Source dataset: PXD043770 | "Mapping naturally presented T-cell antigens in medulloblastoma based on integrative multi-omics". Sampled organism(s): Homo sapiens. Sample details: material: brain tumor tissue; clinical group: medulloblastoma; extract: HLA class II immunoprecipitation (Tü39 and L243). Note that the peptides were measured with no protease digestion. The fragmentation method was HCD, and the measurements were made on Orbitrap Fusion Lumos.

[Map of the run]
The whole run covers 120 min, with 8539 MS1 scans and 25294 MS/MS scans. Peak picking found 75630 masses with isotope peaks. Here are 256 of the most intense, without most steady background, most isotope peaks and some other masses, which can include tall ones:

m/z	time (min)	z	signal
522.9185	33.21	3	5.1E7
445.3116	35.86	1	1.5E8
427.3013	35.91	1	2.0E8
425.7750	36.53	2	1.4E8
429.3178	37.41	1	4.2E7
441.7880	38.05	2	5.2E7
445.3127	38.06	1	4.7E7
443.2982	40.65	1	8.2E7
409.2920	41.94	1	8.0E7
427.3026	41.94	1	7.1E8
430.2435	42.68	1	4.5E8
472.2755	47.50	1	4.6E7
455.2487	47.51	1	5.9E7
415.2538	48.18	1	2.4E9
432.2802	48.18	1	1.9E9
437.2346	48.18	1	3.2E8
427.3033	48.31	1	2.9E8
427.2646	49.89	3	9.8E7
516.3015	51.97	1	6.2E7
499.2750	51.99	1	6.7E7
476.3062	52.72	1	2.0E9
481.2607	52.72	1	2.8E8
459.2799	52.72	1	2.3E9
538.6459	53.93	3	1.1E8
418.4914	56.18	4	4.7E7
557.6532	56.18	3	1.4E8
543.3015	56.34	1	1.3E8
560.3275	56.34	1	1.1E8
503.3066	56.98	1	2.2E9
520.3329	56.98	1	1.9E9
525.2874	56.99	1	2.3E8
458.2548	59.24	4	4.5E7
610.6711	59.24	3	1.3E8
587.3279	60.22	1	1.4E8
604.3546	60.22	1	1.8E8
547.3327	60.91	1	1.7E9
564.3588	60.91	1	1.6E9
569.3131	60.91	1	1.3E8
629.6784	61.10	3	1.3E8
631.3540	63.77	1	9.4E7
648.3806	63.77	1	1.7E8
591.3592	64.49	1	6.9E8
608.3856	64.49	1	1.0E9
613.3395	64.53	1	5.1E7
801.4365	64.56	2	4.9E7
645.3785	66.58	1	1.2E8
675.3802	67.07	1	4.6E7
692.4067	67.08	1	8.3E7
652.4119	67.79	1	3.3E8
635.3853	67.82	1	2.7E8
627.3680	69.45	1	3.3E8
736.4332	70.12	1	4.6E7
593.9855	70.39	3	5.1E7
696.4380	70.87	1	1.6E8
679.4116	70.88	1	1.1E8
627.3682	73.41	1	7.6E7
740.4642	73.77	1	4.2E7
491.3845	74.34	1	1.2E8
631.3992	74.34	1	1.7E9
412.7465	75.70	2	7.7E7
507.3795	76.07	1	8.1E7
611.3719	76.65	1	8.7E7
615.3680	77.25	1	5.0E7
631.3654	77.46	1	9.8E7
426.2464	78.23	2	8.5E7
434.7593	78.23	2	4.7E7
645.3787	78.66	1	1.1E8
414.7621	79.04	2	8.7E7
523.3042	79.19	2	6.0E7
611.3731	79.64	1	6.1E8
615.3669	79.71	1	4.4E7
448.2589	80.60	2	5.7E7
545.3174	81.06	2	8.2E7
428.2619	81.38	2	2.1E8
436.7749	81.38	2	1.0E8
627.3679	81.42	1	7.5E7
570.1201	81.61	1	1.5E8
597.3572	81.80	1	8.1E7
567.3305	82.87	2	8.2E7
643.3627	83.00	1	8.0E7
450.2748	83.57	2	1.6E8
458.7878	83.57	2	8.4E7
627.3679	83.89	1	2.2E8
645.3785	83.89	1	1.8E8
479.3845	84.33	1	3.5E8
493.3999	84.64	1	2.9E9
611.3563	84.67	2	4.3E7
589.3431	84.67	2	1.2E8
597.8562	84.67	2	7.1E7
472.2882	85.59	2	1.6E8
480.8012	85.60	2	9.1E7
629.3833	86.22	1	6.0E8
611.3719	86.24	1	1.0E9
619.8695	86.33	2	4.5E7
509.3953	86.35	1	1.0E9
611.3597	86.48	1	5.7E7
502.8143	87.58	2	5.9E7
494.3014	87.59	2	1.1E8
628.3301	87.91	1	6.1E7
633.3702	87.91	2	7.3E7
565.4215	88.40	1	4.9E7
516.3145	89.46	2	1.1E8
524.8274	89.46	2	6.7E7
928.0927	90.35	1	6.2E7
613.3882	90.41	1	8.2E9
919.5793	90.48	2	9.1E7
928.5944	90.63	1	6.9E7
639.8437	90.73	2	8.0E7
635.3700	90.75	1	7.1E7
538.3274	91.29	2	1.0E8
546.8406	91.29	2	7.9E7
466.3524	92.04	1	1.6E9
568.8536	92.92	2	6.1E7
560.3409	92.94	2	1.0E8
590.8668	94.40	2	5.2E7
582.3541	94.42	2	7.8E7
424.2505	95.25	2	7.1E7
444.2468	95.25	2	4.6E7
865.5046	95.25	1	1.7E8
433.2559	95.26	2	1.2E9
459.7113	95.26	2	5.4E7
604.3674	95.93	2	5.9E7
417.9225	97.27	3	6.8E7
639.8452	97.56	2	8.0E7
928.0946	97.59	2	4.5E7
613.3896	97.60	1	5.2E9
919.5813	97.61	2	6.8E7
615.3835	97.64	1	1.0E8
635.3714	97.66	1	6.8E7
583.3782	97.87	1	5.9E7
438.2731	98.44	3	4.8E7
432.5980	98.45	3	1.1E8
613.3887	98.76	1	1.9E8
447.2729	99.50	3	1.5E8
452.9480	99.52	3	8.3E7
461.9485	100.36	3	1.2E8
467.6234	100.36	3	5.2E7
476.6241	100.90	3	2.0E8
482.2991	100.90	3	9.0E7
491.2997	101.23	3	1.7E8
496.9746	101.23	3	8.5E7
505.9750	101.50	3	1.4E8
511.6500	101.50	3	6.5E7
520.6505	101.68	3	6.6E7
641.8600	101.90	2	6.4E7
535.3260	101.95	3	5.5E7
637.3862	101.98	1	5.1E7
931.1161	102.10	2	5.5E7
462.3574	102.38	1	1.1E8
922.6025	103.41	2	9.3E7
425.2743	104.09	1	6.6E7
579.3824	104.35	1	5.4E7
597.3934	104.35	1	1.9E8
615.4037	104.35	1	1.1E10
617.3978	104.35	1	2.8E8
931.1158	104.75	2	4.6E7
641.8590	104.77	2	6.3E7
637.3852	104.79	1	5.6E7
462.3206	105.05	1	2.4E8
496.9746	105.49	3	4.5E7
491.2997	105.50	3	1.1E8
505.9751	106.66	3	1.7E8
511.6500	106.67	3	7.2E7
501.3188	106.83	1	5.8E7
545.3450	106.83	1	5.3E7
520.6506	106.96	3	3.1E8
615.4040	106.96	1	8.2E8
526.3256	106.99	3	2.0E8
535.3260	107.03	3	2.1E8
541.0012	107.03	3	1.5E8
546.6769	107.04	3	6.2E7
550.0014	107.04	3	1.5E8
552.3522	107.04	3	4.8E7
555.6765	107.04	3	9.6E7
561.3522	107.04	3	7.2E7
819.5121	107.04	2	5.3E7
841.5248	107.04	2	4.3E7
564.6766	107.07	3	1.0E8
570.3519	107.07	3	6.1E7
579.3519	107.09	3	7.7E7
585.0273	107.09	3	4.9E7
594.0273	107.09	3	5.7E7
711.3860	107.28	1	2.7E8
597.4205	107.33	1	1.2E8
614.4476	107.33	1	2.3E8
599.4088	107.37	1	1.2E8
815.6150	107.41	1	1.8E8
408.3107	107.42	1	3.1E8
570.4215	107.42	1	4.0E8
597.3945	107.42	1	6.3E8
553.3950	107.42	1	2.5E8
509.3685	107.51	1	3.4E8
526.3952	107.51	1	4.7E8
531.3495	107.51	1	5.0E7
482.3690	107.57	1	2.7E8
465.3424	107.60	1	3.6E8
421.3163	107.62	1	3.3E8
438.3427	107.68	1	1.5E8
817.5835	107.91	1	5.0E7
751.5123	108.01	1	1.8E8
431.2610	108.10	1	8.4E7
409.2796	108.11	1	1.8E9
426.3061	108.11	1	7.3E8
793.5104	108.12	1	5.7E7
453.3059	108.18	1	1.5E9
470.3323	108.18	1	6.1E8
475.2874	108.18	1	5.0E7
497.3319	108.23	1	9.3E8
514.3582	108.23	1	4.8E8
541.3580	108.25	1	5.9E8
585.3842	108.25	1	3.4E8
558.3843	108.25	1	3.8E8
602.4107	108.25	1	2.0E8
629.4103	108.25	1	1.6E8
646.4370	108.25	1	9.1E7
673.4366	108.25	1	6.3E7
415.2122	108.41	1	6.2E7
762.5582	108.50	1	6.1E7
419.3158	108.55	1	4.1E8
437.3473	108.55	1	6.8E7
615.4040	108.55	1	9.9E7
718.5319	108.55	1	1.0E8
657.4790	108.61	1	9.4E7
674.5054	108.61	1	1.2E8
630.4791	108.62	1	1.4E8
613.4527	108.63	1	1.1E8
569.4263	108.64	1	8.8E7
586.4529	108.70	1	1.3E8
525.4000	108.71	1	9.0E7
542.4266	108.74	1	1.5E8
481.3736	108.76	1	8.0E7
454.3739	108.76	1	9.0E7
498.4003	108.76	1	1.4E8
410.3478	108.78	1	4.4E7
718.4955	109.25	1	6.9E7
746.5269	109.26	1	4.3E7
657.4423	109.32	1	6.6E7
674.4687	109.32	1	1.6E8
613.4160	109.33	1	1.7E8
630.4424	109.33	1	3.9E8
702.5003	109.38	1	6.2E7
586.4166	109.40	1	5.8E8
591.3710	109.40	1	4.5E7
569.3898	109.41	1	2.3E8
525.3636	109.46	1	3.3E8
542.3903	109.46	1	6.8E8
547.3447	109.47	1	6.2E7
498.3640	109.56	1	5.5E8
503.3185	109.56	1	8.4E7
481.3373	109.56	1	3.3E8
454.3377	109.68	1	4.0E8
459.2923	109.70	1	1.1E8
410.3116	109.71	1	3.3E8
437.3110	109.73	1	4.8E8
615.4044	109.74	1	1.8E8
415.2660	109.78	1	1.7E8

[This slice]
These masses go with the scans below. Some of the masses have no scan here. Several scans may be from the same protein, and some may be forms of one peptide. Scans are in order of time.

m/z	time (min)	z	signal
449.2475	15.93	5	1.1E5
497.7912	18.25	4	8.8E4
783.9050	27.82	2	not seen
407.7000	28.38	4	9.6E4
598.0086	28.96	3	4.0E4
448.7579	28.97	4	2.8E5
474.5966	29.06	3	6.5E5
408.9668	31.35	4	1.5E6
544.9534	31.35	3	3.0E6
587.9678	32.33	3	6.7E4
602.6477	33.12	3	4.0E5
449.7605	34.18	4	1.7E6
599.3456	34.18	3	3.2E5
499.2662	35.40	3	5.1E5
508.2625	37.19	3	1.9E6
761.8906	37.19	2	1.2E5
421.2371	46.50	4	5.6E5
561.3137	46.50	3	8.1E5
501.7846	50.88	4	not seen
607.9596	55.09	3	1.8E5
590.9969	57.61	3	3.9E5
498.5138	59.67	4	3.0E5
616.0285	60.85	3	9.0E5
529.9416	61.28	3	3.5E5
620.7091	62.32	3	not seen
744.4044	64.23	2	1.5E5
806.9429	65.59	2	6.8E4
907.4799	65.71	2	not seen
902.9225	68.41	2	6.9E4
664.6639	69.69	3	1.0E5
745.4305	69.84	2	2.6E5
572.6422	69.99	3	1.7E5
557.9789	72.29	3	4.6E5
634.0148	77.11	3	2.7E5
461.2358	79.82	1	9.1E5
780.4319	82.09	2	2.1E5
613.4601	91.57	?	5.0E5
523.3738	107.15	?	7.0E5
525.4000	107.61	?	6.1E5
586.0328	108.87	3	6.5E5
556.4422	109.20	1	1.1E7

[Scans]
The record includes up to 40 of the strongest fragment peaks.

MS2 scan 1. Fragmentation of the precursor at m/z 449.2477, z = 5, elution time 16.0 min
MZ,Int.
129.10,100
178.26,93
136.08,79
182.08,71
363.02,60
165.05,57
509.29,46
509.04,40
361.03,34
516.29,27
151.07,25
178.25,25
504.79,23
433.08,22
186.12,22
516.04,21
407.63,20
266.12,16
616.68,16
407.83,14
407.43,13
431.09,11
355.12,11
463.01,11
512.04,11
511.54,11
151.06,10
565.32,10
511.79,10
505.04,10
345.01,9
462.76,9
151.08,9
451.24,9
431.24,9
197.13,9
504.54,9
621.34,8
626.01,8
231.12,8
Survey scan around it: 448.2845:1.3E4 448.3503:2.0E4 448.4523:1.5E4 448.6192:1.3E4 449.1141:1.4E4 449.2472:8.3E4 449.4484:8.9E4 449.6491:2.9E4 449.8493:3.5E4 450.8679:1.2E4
Plausible peptides:
1. GKHQPHKVTQYKKGKDSLY	60%
2. something unlisted	40%
Annotation: 136.08 imm Y, 182.08 y(1), 186.12 b(2), 451.24 b(4)

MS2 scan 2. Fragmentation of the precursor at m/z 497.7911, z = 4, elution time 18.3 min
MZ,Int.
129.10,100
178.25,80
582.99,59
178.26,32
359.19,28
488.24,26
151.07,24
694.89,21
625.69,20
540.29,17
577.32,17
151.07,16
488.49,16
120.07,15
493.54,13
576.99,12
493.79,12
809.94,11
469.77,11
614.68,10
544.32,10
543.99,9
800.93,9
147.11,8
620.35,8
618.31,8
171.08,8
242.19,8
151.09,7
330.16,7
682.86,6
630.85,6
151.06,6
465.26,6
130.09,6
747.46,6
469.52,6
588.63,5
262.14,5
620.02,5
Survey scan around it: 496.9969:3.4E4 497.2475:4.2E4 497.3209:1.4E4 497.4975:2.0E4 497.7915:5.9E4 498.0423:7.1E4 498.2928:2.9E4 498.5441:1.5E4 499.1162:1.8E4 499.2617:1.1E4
Plausible peptides:
1. LKKAYRKLAKEYHPDK	90%
Annotation: 129.10 y(1)-H2O, 130.09 y(1)-NH3, 147.11 y(1), 242.19 b(2), 262.14 y(2), 330.16 y(5) 2+, 359.19 y(3), 469.52 y(15) 4+, 469.77 y(15) 4+ M+1, 493.54 prec-NH3 4+, 493.79 prec-NH3 4+ M+1, 540.29 y(13) 3+, 543.99 b(13) 3+, 544.32 b(13) 3+ M+1, 582.99 y(14) 3+, 614.68 b(15) 3+, 625.69 y(15) 3+, 800.93 y(13)-H2O 2+, 809.94 y(13) 2+

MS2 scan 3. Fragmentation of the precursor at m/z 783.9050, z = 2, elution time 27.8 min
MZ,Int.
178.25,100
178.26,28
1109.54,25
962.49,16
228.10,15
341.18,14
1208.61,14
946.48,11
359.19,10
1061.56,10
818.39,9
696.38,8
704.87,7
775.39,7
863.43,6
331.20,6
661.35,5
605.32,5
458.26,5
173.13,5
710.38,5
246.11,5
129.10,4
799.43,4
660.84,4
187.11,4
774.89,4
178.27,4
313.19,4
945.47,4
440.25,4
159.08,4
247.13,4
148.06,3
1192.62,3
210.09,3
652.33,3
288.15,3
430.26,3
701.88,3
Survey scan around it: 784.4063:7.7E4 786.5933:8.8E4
Plausible peptides:
1. ASSIVYKKEGEQVE	99%
Annotation: 148.06 y(1), 159.08 b(2), 228.10 b(3)-H2O, 246.11 b(3), 247.13 y(2), 288.15 int(SSI), 331.20 a(4), 341.18 b(4)-H2O, 359.19 b(4), 430.26 a(5), 440.25 b(5)-H2O, 458.26 b(5), 652.33 b(12)-NH3 2+, 660.84 b(12) 2+, 661.35 y(11) 2+, 704.87 y(12) 2+, 710.38 b(13) 2+, 774.89 prec-H2O 2+, 775.39 prec-NH3 2+, 818.39 y(7), 946.48 y(8), 1109.54 y(9), 1192.62 b(11), 1208.61 y(10)

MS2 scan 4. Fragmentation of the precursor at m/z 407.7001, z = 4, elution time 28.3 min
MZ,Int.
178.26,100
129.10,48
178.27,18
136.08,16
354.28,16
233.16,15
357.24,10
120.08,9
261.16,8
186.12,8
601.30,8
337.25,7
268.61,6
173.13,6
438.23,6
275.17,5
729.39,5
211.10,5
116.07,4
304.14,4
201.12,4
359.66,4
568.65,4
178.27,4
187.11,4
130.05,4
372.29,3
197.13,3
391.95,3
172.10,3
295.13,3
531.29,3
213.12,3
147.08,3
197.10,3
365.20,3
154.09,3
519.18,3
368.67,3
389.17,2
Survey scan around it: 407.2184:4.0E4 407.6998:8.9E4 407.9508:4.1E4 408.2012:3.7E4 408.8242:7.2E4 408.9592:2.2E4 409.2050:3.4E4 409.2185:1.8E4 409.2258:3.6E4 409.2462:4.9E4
Plausible peptides:
1. M(+15.99)AEHDVTVKYYGKA	90%
Annotation: 136.08 imm Y, 201.12 y(2)-NH3, 275.17 y(3), 365.20 y(6) 2+, 438.23 y(4), 601.30 y(5), 729.39 y(6)

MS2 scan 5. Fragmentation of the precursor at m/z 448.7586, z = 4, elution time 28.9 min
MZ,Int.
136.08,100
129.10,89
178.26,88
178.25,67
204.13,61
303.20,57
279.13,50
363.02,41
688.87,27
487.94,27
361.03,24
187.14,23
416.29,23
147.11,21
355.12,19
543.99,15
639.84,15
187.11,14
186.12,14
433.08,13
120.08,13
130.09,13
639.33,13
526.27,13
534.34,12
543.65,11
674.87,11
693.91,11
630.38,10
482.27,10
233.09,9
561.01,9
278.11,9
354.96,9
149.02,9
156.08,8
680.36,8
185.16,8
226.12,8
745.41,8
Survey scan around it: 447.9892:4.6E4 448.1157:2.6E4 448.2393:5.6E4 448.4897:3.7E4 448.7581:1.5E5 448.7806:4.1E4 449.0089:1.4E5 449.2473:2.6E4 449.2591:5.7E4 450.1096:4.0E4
Plausible peptides:
1. YNKSKYHLKDVIVGK	99%
Annotation: 129.10 y(1)-H2O, 130.09 y(1)-NH3, 136.08 imm Y, 147.11 y(1), 186.12 y(2)-H2O, 187.11 y(2)-NH3, 204.13 y(2), 278.11 b(2), 303.20 y(3), 416.29 y(4), 543.65 y(14) 3+, 543.99 y(14) 3+ M+1, 630.38 y(6), 639.33 b(10) 2+, 639.84 b(10) 2+ M+1, 680.36 b(11)-NH3 2+, 688.87 b(11) 2+, 693.91 y(12) 2+, 745.41 b(12) 2+

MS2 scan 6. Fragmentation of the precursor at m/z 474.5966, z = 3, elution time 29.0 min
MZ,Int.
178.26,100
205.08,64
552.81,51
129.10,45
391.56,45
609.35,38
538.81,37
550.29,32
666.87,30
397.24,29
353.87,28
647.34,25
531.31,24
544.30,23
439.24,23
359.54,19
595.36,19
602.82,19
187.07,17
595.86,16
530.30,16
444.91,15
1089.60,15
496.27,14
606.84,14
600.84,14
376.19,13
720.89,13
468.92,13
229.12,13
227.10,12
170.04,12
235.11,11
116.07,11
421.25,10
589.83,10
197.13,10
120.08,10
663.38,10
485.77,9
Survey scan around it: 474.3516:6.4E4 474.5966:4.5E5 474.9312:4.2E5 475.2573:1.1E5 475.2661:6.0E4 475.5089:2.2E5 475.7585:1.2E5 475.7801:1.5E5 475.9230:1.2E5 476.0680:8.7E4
Plausible peptides:
1. KDFSTKRQIIDA	99%
Annotation: 120.08 imm F, 187.07 y(2)-H2O, 205.08 y(2), 227.10 b(2)-NH3, 468.92 prec-NH3 3+, 496.27 b(8) 2+, 544.30 b(9)-NH3 2+, 552.81 b(9) 2+, 589.83 y(10) 2+, 600.84 b(10)-NH3 2+, 609.35 b(10) 2+, 647.34 y(11) 2+, 666.87 b(11) 2+

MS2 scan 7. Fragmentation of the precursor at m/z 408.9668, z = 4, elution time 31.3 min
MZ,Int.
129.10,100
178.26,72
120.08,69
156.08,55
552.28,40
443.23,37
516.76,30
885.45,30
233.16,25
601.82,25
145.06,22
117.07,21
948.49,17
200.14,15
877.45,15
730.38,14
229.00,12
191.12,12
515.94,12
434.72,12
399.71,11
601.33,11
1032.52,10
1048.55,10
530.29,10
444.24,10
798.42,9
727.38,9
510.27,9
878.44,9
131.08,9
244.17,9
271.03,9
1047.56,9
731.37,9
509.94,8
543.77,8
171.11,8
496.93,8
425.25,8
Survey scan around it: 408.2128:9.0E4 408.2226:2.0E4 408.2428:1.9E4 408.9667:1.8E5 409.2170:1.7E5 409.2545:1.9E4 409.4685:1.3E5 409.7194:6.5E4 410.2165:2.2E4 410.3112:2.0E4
Plausible peptides:
1. SGSAKVAFSAIRSTNH	99%
Annotation: 117.07 a(2), 120.08 imm F, 145.06 b(2), 156.08 y(1), 171.11 int(VA), 200.14 int(AK), 399.71 y(7) 2+, 434.72 y(8)-NH3 2+, 443.23 y(8) 2+, 444.24 y(12) 3+, 496.93 y(14) 3+, 515.94 y(15) 3+, 516.76 y(9) 2+, 530.29 b(6), 543.77 y(10)-NH3 2+, 552.28 y(10) 2+, 601.33 b(7), 601.82 y(11) 2+, 727.38 y(6), 730.38 b(8)-H2O, 731.37 b(8)-NH3, 798.42 y(7), 885.45 y(8), 1032.52 y(9)

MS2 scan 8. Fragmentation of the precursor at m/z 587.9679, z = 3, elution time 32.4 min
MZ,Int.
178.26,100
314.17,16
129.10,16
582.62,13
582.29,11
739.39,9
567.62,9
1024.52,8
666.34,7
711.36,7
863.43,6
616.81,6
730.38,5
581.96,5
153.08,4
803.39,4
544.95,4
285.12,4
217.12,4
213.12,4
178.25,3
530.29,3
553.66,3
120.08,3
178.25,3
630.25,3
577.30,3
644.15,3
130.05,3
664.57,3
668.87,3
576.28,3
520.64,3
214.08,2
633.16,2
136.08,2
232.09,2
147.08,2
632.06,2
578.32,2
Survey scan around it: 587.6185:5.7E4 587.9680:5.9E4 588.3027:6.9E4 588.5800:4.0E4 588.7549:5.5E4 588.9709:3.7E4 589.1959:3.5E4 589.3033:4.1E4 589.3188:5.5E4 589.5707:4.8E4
Relative to scan 7, this peptide measures about 129.04 Da heavier. Recurring here: scan 7's b(6). Shifted by that mass, divided by the ion's charge: that scan's y(1) to 285.12 (y(2) here), y(10) 2+ to 616.81 (y(11) 2+ here), y(11) 2+ to 666.34 (y(12) 2+ here).
Plausible peptides:
1. SGSAKVAFSAIRSTNHE	90%
Annotation: 120.08 imm F, 130.05 y(1)-H2O, 214.08 b(3)-H2O, 232.09 b(3), 285.12 y(2), 530.29 b(6), 581.96 prec-H2O 3+, 582.29 prec-NH3 3+, 582.62 prec-NH3 3+ M+1, 616.81 y(11) 2+, 666.34 y(12) 2+, 730.38 y(13) 2+, 739.39 b(15) 2+

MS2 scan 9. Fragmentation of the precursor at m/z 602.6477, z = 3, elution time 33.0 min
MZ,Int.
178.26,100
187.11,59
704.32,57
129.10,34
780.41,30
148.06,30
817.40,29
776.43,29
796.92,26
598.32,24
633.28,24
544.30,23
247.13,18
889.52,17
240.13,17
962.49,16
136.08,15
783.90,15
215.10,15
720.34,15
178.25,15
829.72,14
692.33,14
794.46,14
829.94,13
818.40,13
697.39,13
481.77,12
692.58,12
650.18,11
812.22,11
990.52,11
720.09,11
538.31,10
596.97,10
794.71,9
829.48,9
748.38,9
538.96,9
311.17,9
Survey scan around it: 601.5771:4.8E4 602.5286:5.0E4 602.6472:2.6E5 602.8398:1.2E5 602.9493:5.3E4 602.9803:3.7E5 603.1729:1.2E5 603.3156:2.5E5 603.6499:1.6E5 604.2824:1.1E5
Against scan 3, this peptide measures about 239.13 Da heavier. Recurring here: scan 3's y(1), y(2) and y(7). Moved by the same mass, divided by the ion's charge: scan 3's b(4) to 598.32 (b(6) here), b(5) to 697.39 (b(7) here), b(12) 2+ to 780.41 (b(14) 2+ here), b(13) 2+ to 829.94 (b(15) 2+ here).
Plausible peptides:
1. (-17.03)-QKASSIVYKKEGEQVE	90%
Annotation: 136.08 imm Y, 148.06 y(1), 240.13 b(2), 247.13 y(2), 311.17 b(3), 596.97 prec-NH3 3+, 598.32 b(6), 697.39 b(7), 748.38 y(13) 2+, 780.41 b(14) 2+, 783.90 y(14) 2+, 818.40 y(7), 829.94 b(15) 2+
Further peaks fit a co-eluting peptide: DVGGKKEYLIAGKAEGDG (3+), giving 215.10 b(2), 633.28 y(7), 704.32 y(8), 817.40 y(9), 990.52 b(9)

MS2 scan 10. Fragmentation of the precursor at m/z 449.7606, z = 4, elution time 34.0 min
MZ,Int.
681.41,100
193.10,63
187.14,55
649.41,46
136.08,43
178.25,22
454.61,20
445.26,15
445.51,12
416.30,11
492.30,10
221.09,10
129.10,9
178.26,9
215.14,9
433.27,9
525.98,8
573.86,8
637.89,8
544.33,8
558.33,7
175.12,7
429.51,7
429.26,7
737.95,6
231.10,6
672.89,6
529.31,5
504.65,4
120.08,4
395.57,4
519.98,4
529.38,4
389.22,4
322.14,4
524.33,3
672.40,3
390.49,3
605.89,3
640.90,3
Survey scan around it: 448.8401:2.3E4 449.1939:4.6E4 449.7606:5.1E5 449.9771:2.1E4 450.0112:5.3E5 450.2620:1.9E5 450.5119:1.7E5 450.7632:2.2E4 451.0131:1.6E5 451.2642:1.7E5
Plausible peptides:
1. GYTISQVRSM(+15.99)KILKR	99%
Annotation: 136.08 imm Y, 175.12 y(1), 187.14 int(TI-CO), 193.10 a(2), 215.14 int(TI), 221.09 b(2), 322.14 b(3), 416.30 y(3), 445.26 prec-H2O 4+, 445.51 prec-NH3 4+, 454.61 y(11) 3+, 492.30 y(12) 3+, 524.33 y(8) 2+, 525.98 y(13) 3+, 529.38 y(4), 573.86 y(9) 2+, 605.89 y(10)-CH4SO 2+, 637.89 y(10) 2+, 649.41 y(11)-CH4SO 2+, 672.40 y(11)-H2O 2+, 672.89 y(11)-NH3 2+, 681.41 y(11) 2+, 737.95 y(12) 2+

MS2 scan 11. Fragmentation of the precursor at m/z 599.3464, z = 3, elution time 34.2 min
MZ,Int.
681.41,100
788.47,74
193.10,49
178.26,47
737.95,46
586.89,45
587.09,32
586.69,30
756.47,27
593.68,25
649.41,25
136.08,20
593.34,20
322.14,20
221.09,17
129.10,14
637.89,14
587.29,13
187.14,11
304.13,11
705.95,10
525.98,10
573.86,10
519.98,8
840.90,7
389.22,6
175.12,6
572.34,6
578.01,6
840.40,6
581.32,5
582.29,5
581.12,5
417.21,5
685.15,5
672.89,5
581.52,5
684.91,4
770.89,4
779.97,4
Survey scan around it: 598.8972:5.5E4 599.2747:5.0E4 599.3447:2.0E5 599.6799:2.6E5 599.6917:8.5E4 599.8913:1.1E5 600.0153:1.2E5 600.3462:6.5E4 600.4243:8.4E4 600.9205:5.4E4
Same neutral mass as scan 10, in a different charge state and at about the same time. Shared peaks include scan 10's b(2), b(3), y(1), y(9) 2+, y(10) 2+, y(11) 2+, y(12) 2+ and y(13) 3+.
Plausible peptides:
1. GYTISQVRSM(+15.99)KILKR	90%
Annotation: 136.08 imm Y, 175.12 y(1), 193.10 a(2), 221.09 b(2), 304.13 b(3)-H2O, 322.14 b(3), 389.22 int(M(+15.99)KI), 417.21 b(4)-H2O, 525.98 y(13) 3+, 573.86 y(9) 2+, 578.01 prec-CH4SO 3+, 593.34 prec-H2O 3+, 593.68 prec-H2O 3+ M+1, 637.89 y(10) 2+, 649.41 y(11)-CH4SO 2+, 672.89 y(11)-NH3 2+, 681.41 y(11) 2+, 705.95 y(12)-CH4SO 2+, 737.95 y(12) 2+, 756.47 y(13)-CH4SO 2+, 788.47 y(13) 2+

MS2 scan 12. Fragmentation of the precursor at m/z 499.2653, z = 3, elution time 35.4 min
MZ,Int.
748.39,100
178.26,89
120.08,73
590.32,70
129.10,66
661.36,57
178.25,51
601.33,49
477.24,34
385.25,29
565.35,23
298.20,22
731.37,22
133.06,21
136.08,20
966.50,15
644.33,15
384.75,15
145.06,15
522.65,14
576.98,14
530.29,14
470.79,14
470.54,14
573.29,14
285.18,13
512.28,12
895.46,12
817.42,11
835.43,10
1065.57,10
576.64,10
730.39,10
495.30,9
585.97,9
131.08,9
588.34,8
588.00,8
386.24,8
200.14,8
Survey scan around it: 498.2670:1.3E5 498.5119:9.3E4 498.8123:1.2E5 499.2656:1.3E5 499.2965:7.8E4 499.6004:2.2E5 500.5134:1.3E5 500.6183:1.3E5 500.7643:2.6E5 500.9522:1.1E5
Compared with scan 7, this peptide measures about 137.06 Da lighter. Shared peaks include scan 7's b(2), b(6) and b(7). Shifted by that mass: scan 7's y(6) to 590.32 (y(5) here), y(7) to 661.36 (y(6) here), y(9) to 895.46 (y(8) here).
Plausible peptides:
1. SGSAKVAFSAIRSTN	99%
Annotation: 120.08 imm F, 133.06 y(1), 145.06 b(2), 200.14 int(AK), 386.24 int(SAKV), 477.24 y(4), 512.28 b(6)-H2O, 530.29 b(6), 573.29 y(5)-NH3, 590.32 y(5), 601.33 b(7), 644.33 y(6)-NH3, 661.36 y(6), 730.39 b(8)-H2O, 731.37 b(8)-NH3, 748.39 b(8), 817.42 b(9)-H2O, 835.43 b(9), 895.46 y(8), 966.50 y(9), 1065.57 y(10)

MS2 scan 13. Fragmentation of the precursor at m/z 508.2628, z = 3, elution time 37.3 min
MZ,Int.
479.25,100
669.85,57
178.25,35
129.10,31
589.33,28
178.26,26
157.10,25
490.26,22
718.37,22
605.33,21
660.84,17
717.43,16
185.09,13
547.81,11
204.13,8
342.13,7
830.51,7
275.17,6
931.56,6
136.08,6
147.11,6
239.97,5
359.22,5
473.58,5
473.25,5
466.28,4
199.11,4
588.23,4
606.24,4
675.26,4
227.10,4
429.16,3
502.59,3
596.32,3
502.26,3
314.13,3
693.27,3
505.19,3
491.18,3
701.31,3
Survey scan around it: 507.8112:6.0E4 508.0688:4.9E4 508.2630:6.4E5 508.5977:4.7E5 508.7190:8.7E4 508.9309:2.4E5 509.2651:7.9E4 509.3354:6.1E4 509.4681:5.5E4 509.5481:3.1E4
Plausible peptides:
1. SPEDYTLKVSQAGK	99%
Annotation: 129.10 y(1)-H2O, 136.08 imm Y, 147.11 y(1), 157.10 a(2), 185.09 b(2), 199.11 int(PE-CO), 204.13 y(2), 227.10 int(PE), 275.17 y(3), 314.13 b(3), 342.13 int(PED), 359.22 y(7) 2+, 429.16 b(4), 466.28 y(9) 2+, 479.25 y(13) 3+, 490.26 y(5), 502.26 prec-H2O 3+, 502.59 prec-NH3 3+, 505.19 int(PEDY), 547.81 y(10) 2+, 589.33 y(6), 596.32 y(11)-H2O 2+, 605.33 y(11) 2+, 606.24 int(PEDYT), 660.84 y(12)-H2O 2+, 669.85 y(12) 2+, 675.26 b(6)-H2O, 693.27 b(6), 717.43 y(7), 718.37 y(13) 2+, 830.51 y(8), 931.56 y(9)

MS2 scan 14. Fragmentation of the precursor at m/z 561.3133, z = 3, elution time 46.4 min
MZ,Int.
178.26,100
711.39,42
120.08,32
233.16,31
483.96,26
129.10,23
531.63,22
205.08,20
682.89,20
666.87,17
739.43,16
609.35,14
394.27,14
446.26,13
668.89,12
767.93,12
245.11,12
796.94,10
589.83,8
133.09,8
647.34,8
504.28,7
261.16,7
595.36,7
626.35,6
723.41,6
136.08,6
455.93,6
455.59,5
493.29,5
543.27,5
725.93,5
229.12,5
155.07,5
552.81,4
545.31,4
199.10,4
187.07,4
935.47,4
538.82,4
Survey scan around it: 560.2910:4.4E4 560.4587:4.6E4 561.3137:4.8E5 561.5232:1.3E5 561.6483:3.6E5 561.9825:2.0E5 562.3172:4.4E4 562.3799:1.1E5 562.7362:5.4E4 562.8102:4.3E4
Against scan 6, this peptide measures about 260.15 Da heavier. Shared peaks include that scan's y(2), y(10) 2+ and y(11) 2+. Moved by the same mass, divided by the ion's charge: that scan's b(8) 2+ to 626.35 (b(10) 2+ here), b(9) 2+ to 682.89 (b(11) 2+ here), b(10) 2+ to 739.43 (b(12) 2+ here), b(11) 2+ to 796.94 (b(13) 2+ here).
Plausible peptides:
1. FLKDFSTKRQIIDA	99%
Annotation: 120.08 imm F, 187.07 y(2)-H2O, 205.08 y(2), 229.12 int(ID), 233.16 a(2), 261.16 b(2), 504.28 b(4), 589.83 y(10) 2+, 626.35 b(10) 2+, 647.34 y(11) 2+, 682.89 b(11) 2+, 711.39 y(12) 2+, 739.43 b(12) 2+, 767.93 y(13) 2+, 796.94 b(13) 2+

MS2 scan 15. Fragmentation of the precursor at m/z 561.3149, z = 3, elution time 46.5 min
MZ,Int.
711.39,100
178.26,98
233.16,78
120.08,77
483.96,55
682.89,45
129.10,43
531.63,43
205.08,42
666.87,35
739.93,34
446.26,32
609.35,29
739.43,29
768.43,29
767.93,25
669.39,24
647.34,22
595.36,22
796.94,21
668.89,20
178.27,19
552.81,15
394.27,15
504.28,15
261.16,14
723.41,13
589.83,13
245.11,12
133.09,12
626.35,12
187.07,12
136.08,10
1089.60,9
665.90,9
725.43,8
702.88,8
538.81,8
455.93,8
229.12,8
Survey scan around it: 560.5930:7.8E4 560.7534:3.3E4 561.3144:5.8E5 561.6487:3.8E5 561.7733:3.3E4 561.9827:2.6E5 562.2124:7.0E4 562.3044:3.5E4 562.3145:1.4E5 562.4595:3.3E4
Same precursor as scan 14 and at about the same time. The peaks in common include that scan's b(11) 2+, b(12) 2+, b(13) 2+, y(2), y(10) 2+, y(11) 2+, y(12) 2+ and y(13) 2+.
Plausible peptides:
1. FLKDFSTKRQIIDA	99%
Annotation: 120.08 imm F, 187.07 y(2)-H2O, 205.08 y(2), 229.12 int(ID), 233.16 a(2), 261.16 b(2), 504.28 b(4), 589.83 y(10) 2+, 626.35 b(10) 2+, 647.34 y(11) 2+, 682.89 b(11) 2+, 702.88 y(12)-NH3 2+, 711.39 y(12) 2+, 739.43 b(12) 2+, 739.93 b(12) 2+ M+1, 767.93 y(13) 2+, 768.43 y(13) 2+ M+1, 796.94 b(13) 2+

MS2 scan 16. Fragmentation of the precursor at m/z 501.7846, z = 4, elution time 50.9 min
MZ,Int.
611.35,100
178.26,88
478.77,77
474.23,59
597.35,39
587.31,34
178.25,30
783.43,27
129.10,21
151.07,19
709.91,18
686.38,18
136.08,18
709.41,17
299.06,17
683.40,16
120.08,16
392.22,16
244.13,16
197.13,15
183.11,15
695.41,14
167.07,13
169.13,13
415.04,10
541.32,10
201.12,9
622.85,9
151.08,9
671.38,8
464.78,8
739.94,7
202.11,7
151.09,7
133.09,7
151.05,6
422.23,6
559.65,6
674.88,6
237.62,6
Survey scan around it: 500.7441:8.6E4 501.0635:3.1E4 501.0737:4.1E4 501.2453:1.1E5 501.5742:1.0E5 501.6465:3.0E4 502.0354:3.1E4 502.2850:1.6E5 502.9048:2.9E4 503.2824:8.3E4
Plausible peptides:
1. RQSPRAFIPPAPVLPSRD	90%
Annotation: 120.08 imm F, 169.13 int(PV-CO), 197.13 int(PV), 237.62 y(4) 2+, 392.22 y(7) 2+, 422.23 b(7) 2+, 474.23 y(4), 478.77 b(8) 2+, 587.31 y(5), 611.35 b(11) 2+, 686.38 y(6), 709.41 b(13) 2+, 709.91 b(13) 2+ M+1, 783.43 y(7)

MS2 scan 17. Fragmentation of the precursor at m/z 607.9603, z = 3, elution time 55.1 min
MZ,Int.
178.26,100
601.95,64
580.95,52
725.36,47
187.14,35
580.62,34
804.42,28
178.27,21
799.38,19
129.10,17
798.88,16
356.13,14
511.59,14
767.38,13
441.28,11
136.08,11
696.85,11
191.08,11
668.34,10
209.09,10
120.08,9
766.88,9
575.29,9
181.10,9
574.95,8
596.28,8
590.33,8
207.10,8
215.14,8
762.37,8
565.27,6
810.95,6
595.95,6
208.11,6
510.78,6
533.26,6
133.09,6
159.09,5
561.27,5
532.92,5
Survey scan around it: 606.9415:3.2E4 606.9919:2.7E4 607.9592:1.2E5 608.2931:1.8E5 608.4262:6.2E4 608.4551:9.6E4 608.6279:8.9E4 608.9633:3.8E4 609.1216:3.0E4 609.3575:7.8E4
Plausible peptides:
1. QPM(+15.99)GGWEMIRKIGDTS	90%
Annotation: 159.09 imm W, 207.10 y(2), 208.11 b(2)-H2O, 209.09 b(2)-NH3, 356.13 b(3)-NH3, 510.78 y(9) 2+, 532.92 y(14) 3+, 533.26 y(14) 3+ M+1, 565.27 y(15) 3+, 575.29 y(10) 2+, 601.95 prec-H2O 3+, 668.34 y(11) 2+, 696.85 y(12) 2+, 725.36 y(13) 2+, 766.88 y(14)-CH4SO 2+, 767.38 y(14)-CH4SO 2+ M+1, 798.88 y(14) 2+, 799.38 b(14)-H2O 2+

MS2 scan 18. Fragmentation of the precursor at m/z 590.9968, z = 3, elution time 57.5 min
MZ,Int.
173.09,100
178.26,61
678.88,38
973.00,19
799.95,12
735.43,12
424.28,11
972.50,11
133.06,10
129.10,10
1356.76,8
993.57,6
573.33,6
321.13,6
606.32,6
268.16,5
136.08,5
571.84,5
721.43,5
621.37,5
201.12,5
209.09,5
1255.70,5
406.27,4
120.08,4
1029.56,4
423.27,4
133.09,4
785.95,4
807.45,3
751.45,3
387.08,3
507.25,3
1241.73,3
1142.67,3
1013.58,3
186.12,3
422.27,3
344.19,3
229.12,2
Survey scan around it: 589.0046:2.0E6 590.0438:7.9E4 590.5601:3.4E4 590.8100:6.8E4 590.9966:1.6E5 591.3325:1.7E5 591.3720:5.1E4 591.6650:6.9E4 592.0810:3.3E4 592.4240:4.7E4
Plausible peptides:
1. TGGKYVPRAVLVDLEPG	99%
Annotation: 136.08 imm Y, 173.09 y(2), 186.12 int(GK), 201.12 int(DL-CO), 229.12 int(DL), 344.19 b(4), 507.25 b(5), 571.84 b(11) 2+, 606.32 b(6), 621.37 b(12) 2+, 678.88 b(13) 2+, 735.43 b(14) 2+, 799.95 b(15) 2+, 1142.67 b(11), 1241.73 b(12), 1356.76 b(13)

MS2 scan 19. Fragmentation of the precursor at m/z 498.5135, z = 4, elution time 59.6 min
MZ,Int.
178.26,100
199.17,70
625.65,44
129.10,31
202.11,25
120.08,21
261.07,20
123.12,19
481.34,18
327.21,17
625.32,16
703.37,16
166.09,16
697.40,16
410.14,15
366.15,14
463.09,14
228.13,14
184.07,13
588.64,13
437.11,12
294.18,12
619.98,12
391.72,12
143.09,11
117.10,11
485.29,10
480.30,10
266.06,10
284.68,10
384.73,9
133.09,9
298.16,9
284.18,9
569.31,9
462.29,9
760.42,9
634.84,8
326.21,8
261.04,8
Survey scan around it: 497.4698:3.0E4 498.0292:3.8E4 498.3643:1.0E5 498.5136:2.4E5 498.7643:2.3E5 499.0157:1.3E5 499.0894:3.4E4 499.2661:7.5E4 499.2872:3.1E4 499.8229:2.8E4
Plausible peptides:
1. VQNMLHWSQAVKFQKF	90%
Annotation: 120.08 imm F, 166.09 y(1), 228.13 b(2), 294.18 y(2), 569.31 y(4), 588.64 y(14) 3+, 634.84 y(10) 2+, 697.40 y(5), 703.37 y(11) 2+

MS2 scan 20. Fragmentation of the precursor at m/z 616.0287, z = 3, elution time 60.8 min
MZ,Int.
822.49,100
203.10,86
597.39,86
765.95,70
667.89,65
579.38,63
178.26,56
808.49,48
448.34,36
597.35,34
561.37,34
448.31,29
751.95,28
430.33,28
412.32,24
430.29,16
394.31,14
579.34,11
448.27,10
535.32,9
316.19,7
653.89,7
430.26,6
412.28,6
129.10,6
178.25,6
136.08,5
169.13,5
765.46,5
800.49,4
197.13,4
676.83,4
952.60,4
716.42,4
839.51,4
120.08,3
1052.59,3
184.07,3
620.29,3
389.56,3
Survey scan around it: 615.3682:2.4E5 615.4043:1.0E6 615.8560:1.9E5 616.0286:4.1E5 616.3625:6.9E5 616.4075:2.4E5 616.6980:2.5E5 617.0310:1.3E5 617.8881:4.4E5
Plausible peptides:
1. LRQSPRAFIPPAPVLPS	90%
Annotation: 120.08 imm F, 203.10 y(2), 316.19 y(3), 535.32 b(9) 2+, 667.89 b(12) 2+, 716.42 b(13) 2+, 765.95 b(14) 2+, 822.49 b(15) 2+, 1052.59 b(9)-NH3

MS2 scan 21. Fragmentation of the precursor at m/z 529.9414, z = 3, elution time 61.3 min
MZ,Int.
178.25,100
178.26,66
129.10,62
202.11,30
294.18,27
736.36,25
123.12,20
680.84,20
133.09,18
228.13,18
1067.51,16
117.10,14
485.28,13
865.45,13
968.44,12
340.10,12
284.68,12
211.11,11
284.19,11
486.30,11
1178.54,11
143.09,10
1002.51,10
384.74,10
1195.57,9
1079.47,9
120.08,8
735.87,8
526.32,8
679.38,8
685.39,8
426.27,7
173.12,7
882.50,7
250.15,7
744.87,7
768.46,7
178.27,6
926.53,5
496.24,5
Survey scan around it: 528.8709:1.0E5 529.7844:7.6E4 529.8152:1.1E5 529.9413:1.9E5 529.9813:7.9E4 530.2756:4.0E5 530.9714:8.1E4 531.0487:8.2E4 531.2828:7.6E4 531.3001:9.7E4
Plausible peptides:
1. VQNMLHWSQAVKF	99%
Annotation: 120.08 imm F, 211.11 b(2)-NH3, 228.13 b(2), 294.18 y(2), 679.38 y(6), 680.84 y(11) 2+, 735.87 y(12)-H2O 2+, 736.36 y(12)-NH3 2+, 744.87 y(12) 2+, 865.45 y(7), 1002.51 y(8), 1178.54 b(10)-NH3, 1195.57 b(10)

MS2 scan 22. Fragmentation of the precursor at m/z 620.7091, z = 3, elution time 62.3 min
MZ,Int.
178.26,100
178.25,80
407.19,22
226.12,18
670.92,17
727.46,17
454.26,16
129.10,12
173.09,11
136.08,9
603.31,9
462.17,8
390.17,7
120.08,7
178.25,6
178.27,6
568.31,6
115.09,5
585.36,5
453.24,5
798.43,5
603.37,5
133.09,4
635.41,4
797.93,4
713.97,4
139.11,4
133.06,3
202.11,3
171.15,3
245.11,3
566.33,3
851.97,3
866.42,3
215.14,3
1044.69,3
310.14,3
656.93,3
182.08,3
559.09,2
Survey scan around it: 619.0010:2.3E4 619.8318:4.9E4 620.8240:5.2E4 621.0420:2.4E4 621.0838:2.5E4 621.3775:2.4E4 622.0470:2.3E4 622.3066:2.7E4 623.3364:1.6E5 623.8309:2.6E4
Plausible peptides:
1. KKLPLHLTLPQALPQY	90%
Annotation: 129.10 b(2) 2+, 136.08 imm Y, 182.08 y(1), 310.14 y(2), 390.17 y(3)-NH3, 407.19 y(3), 635.41 b(11) 2+, 670.92 b(12) 2+, 727.46 b(13) 2+, 1044.69 b(9)

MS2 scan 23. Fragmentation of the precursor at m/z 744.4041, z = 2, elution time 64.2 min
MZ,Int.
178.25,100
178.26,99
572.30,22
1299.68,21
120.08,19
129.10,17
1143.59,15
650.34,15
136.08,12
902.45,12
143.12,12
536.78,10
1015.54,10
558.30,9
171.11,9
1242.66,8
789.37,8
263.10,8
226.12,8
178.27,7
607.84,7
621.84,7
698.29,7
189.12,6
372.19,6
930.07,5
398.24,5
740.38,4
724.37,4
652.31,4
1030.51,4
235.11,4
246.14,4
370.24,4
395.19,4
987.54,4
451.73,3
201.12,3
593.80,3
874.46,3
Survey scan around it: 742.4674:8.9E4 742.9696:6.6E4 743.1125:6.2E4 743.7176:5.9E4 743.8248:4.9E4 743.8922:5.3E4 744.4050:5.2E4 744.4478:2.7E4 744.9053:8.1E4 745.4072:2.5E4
Plausible peptides:
1. FDNKFHIIGAVGIG	99%
Annotation: 120.08 imm F, 171.11 y(2)-H2O, 189.12 y(2), 235.11 a(2), 246.14 y(3), 263.10 b(2), 451.73 b(7) 2+, 536.78 b(9) 2+, 572.30 b(10) 2+, 621.84 b(11) 2+, 650.34 b(12) 2+, 652.31 b(5), 789.37 b(6), 874.46 a(7), 902.45 b(7), 987.54 a(8), 1015.54 b(8), 1143.59 b(10), 1242.66 b(11), 1299.68 b(12)

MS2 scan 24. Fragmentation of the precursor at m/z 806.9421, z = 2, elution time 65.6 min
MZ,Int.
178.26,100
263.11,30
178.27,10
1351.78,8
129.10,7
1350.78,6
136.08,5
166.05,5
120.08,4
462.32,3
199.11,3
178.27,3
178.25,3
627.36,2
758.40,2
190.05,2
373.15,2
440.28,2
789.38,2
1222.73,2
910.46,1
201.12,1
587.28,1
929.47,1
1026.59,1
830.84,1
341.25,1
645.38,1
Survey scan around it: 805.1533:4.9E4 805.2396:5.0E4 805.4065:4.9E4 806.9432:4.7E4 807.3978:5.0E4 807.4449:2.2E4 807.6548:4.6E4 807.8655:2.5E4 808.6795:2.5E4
Plausible peptides:
1. IKVLPTWSTPVQPM(+15.99)	90%
Annotation: 166.05 y(1), 199.11 y(2)-CH4SO, 263.11 y(2), 341.25 b(3), 373.15 y(3)-H2O, 587.28 y(5), 1026.59 b(9), 1350.78 b(12), 1351.78 b(12) M+1

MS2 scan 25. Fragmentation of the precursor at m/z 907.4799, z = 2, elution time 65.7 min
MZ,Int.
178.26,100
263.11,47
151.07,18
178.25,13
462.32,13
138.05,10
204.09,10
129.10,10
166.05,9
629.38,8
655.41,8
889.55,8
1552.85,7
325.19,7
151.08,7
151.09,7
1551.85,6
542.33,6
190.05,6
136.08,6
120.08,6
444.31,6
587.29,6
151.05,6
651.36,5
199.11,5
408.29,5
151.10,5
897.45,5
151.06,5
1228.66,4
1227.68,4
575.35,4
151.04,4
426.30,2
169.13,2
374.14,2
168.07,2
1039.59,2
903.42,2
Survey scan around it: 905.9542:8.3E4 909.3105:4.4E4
Compared with scan 24, the neutral mass is about 201.08 Da heavier. Recurring here: that scan's y(1), y(2) and y(5). Shifted by that mass: scan 24's b(3) to 542.33 (b(5) here), b(9) to 1227.68 (b(11) here), b(12) to 1551.85 (b(14) here).
Plausible peptides:
1. SNIKVLPTWSTPVQPM(+15.99)	90%
Annotation: 166.05 y(1), 199.11 y(2)-CH4SO, 263.11 y(2), 325.19 int(PVQ), 374.14 y(3)-NH3, 542.33 b(5), 587.29 y(5), 655.41 b(6), 897.45 y(8)-CH4SO, 1039.59 b(9), 1227.68 b(11), 1551.85 b(14), 1552.85 b(14) M+1

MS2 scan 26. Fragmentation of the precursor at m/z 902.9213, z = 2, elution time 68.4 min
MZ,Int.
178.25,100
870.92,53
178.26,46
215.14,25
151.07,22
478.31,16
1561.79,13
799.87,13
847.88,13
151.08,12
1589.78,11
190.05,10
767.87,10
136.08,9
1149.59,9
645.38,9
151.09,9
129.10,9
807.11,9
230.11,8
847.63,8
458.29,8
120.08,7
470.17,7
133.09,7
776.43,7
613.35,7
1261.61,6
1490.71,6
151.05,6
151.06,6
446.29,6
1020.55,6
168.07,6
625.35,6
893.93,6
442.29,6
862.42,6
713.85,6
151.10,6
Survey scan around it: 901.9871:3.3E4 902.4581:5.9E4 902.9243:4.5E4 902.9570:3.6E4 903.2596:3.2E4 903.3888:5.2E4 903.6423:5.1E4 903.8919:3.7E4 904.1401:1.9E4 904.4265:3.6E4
Plausible peptides:
1. (-17.03)-QPM(+15.99)GGWEMIRKIGDTS	90%
Annotation: 470.17 b(5), 713.85 b(12) 2+, 776.43 y(7), 799.87 b(14) 2+, 870.92 prec-CH4SO 2+, 1020.55 y(9), 1149.59 y(10)

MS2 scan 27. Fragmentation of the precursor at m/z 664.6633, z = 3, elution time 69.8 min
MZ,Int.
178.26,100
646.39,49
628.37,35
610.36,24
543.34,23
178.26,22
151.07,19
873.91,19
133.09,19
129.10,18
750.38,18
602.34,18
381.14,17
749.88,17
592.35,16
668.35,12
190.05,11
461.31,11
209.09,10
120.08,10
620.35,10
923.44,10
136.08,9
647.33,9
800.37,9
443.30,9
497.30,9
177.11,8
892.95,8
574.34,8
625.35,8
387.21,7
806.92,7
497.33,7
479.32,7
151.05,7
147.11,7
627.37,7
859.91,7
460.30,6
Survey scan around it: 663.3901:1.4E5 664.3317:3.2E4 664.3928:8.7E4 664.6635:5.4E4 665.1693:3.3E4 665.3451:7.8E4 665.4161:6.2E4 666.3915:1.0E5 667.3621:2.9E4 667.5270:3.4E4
Plausible peptides:
1. (-17.03)-QPGDIYHQTWARYFVK	90%
Annotation: 120.08 imm F, 129.10 y(1)-H2O, 136.08 imm Y, 147.11 y(1), 209.09 b(2), 381.14 b(4), 668.35 y(10) 2+, 749.88 y(11) 2+, 750.38 y(11) 2+ M+1, 800.37 b(13) 2+, 873.91 b(14) 2+, 923.44 b(15) 2+

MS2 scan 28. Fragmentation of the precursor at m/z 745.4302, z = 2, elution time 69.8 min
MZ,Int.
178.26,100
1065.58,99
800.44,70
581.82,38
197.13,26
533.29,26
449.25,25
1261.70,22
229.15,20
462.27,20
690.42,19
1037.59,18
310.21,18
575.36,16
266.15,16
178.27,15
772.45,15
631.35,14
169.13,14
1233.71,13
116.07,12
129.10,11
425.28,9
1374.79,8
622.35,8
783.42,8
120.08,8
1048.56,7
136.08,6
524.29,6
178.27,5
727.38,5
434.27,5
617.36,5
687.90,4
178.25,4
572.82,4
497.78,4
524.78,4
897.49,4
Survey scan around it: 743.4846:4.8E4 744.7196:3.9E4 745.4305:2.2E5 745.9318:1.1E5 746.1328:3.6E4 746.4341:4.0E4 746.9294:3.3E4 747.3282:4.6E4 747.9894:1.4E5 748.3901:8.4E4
Plausible peptides:
1. QSPRAFIPPAPVLP	99%
Annotation: 116.07 y(1), 120.08 imm F, 169.13 int(PV-CO), 197.13 int(PV), 229.15 y(2), 266.15 int(PPA), 310.21 y(3)-H2O, 425.28 y(4), 449.25 b(8) 2+, 462.27 int(PPAPV), 497.78 b(9) 2+, 524.29 b(10)-H2O 2+, 524.78 b(10)-NH3 2+, 533.29 b(10) 2+, 572.82 b(11)-H2O 2+, 575.36 int(PPAPVL), 581.82 b(11) 2+, 622.35 b(12)-H2O 2+, 631.35 b(12) 2+, 687.90 b(13) 2+, 690.42 y(7), 772.45 a(7), 783.42 b(7)-NH3, 800.44 b(7), 897.49 b(8), 1037.59 a(10), 1048.56 b(10)-NH3, 1065.58 b(10), 1233.71 a(12), 1261.70 b(12), 1374.79 b(13)

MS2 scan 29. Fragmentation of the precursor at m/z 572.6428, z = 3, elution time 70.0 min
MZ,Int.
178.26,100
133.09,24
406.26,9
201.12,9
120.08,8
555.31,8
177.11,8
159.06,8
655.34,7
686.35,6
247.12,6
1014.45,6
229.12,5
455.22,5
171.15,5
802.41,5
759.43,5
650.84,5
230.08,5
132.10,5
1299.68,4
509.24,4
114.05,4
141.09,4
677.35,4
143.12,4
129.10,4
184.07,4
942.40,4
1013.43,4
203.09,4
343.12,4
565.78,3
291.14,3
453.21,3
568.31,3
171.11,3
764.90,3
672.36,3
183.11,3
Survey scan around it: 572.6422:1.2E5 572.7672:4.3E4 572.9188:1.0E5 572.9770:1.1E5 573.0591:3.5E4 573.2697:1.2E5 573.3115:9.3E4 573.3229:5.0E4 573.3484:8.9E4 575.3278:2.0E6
Against scan 23, this peptide measures about 228.11 Da heavier. Shifted by that mass, divided by the ion's charge: that scan's b(7) 2+ to 565.78 (b(9) 2+ here), b(9) 2+ to 650.84 (b(11) 2+ here), b(10) 2+ to 686.35 (b(12) 2+ here).
Plausible peptides:
1. EVFDNKFHIIGAVGIG	90%
Annotation: 120.08 imm F, 171.11 y(2)-H2O, 201.12 a(2), 229.12 b(2), 509.24 b(8) 2+, 565.78 b(9) 2+, 650.84 b(11) 2+, 677.35 b(12)-H2O 2+, 686.35 b(12) 2+

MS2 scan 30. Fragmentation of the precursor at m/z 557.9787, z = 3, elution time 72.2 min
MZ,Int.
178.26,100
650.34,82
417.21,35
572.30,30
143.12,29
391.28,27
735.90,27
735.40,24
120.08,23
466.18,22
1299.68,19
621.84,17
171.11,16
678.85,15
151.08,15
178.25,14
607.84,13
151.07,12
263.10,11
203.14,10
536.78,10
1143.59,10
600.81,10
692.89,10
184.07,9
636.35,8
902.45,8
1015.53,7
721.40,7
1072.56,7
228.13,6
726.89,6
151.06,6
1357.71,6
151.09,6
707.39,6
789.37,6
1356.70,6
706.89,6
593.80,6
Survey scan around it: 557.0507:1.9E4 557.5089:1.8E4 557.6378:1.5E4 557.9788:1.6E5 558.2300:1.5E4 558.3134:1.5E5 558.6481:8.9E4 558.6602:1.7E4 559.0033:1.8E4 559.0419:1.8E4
Compared with scan 23, this peptide measures about 184.12 Da heavier. Shared peaks include that scan's b(7), b(8), b(9) 2+, b(10), b(10) 2+, b(11) 2+, b(12) and b(12) 2+.
Plausible peptides:
1. FDNKFHIIGAVGIGIA	99%
Annotation: 120.08 imm F, 143.12 int(IG-CO), 171.11 int(IG), 203.14 y(2), 228.13 int(GAV), 263.10 b(2), 536.78 b(9) 2+, 572.30 b(10) 2+, 621.84 b(11) 2+, 650.34 b(12) 2+, 706.89 b(13) 2+, 707.39 b(13) 2+ M+1, 735.40 b(14) 2+, 735.90 b(14) 2+ M+1, 789.37 b(6), 902.45 b(7), 1015.53 b(8), 1072.56 b(9), 1143.59 b(10), 1299.68 b(12)

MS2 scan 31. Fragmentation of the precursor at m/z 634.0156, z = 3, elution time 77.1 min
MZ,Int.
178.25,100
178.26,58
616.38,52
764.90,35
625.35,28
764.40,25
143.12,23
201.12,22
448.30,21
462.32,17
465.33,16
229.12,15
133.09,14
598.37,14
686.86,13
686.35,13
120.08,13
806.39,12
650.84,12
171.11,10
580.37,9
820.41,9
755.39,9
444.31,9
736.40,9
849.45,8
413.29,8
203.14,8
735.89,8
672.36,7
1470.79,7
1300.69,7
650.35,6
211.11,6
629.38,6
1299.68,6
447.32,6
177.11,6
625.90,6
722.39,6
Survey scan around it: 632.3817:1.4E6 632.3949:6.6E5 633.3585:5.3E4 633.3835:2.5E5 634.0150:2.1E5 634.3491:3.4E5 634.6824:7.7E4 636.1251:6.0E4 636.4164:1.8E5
Relative to scan 29, this peptide measures about 184.12 Da heavier. Recurring here: that scan's b(2), b(11) 2+ and b(12) 2+.
Plausible peptides:
1. EVFDNKFHIIGAVGIGIA	90%
Annotation: 120.08 imm F, 201.12 a(2), 203.14 y(2), 211.11 b(2)-H2O, 229.12 b(2), 650.84 b(11) 2+, 686.35 b(12) 2+, 686.86 b(12) 2+ M+1, 735.89 b(13) 2+, 736.40 b(13) 2+ M+1, 755.39 b(14)-H2O 2+, 764.40 b(14) 2+, 764.90 b(14) 2+ M+1, 849.45 b(16) 2+

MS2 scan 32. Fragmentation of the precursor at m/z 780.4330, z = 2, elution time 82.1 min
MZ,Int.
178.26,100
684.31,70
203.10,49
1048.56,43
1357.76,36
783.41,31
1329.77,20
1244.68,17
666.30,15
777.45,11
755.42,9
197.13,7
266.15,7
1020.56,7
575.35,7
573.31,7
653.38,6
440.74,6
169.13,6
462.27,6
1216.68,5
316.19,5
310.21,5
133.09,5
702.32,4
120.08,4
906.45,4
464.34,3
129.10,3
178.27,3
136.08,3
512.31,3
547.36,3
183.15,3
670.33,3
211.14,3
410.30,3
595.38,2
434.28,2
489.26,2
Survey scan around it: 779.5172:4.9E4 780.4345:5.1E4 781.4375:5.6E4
Compared with scan 20, the neutral mass is about 286.21 Da lighter. The peaks in common include that scan's y(2) and y(3). Moved by the same mass, divided by the ion's charge: scan 20's b(13) 2+ to 573.31 (b(11) 2+ here).
Plausible peptides:
1. (-17.03)-QSPRAFIPPAPVLPS	99%
Annotation: 120.08 imm F, 169.13 int(PV-CO), 183.15 int(IP-CO), 197.13 int(PV), 203.10 y(2), 211.14 int(IP), 266.15 int(PPA), 310.21 int(PVL), 316.19 y(3), 440.74 b(8) 2+, 462.27 int(PPAPV), 489.26 b(9) 2+, 512.31 y(5), 573.31 b(11) 2+, 575.35 int(PPAPVL), 670.33 b(6), 755.42 a(7), 777.45 y(8), 783.41 b(7), 1020.56 a(10), 1048.56 b(10), 1216.68 a(12), 1244.68 b(12), 1329.77 a(13), 1357.76 b(13)

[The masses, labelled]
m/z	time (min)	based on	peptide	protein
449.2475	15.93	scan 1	GKHQPHKVTQYKKGKDSLY (uncertain)	RPL36A (or a close relative), if the peptide is right
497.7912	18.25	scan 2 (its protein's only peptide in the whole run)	LKKAYRKLAKEYHPDK	DNAJA2 (rests on one peptide)
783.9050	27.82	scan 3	ASSIVYKKEGEQVE	CD4
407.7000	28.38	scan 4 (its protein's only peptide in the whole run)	M(+15.99)AEHDVTVKYYGKA	PM20D2 (rests on one peptide)
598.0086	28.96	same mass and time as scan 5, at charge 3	YNKSKYHLKDVIVGK	VPS26A (or a close relative)
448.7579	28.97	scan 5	YNKSKYHLKDVIVGK	VPS26A (or a close relative)
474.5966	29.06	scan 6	KDFSTKRQIIDA	COL6A3
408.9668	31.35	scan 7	SGSAKVAFSAIRSTNH	CBLN1
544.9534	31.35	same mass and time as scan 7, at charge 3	SGSAKVAFSAIRSTNH	CBLN1
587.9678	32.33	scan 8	SGSAKVAFSAIRSTNHE	CBLN1
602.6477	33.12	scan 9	(-17.03)-QKASSIVYKKEGEQVE	CD4
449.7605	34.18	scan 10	GYTISQVRSM(+15.99)KILKR	OLFML3
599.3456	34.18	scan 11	GYTISQVRSM(+15.99)KILKR	OLFML3
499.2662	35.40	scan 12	SGSAKVAFSAIRSTN	CBLN1
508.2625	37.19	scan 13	SPEDYTLKVSQAGK	CTSD
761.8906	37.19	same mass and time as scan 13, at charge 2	SPEDYTLKVSQAGK	CTSD
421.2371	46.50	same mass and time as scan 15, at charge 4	FLKDFSTKRQIIDA	COL6A3
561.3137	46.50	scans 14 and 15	FLKDFSTKRQIIDA	COL6A3
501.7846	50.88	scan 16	RQSPRAFIPPAPVLPSRD	SPON2
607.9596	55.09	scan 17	QPM(+15.99)GGWEMIRKIGDTS	LMNB1
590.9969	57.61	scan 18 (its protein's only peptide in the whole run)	TGGKYVPRAVLVDLEPG	TUBB4B (rests on one peptide)
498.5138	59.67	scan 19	VQNMLHWSQAVKFQKF	LIPA
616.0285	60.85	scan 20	LRQSPRAFIPPAPVLPS	SPON2
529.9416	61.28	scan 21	VQNMLHWSQAVKF	LIPA
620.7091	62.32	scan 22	KKLPLHLTLPQALPQY	CD4
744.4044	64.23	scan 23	FDNKFHIIGAVGIG	CD9
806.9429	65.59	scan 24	IKVLPTWSTPVQPM(+15.99)	CD4
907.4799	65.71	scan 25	SNIKVLPTWSTPVQPM(+15.99)	CD4
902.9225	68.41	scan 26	(-17.03)-QPM(+15.99)GGWEMIRKIGDTS	LMNB1
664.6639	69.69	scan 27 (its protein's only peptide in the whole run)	(-17.03)-QPGDIYHQTWARYFVK	GBA1 (rests on one peptide)
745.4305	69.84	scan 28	QSPRAFIPPAPVLP	SPON2
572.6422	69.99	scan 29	EVFDNKFHIIGAVGIG	CD9
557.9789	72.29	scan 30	FDNKFHIIGAVGIGIA	CD9
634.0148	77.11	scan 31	EVFDNKFHIIGAVGIGIA	CD9
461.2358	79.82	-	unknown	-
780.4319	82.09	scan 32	(-17.03)-QSPRAFIPPAPVLPS	SPON2
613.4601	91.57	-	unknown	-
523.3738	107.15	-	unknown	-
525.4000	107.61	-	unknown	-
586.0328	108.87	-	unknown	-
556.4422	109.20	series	likely an ethoxylated polymer, in a series with steps of C2H4O	-

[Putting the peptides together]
- Scans 3, 9, 22, 24 and 25: 5 peptides of T-cell surface glycoprotein CD4 (CD4, P01730). These scans cover residues 205-220, 276-291 and 382-397 of its 458 residues.
- Scans 6, 14 and 15: 2 peptides of Collagen alpha-3(VI) chain (COL6A3, P12111). These scans cover residues 1692-1705 of its 3177 residues.
- Scans 7, 8 and 12: 3 peptides of Cerebellin-1 (CBLN1, P23435). These scans cover residues 57-73 of its 193 residues.
- Scans 16, 20, 28 and 32: 4 peptides of Spondin-2 (SPON2, Q9BUD6). These scans cover residues 244-262 of its 331 residues.
- Scans 19 and 21: 2 peptides of Lysosomal acid lipase/cholesteryl ester hydrolase (LIPA, P38571). These scans cover residues 290-305 of its 399 residues.
- Scans 23, 29, 30 and 31: 4 peptides of CD9 antigen (CD9, P21926). These scans cover residues 187-204 of its 228 residues.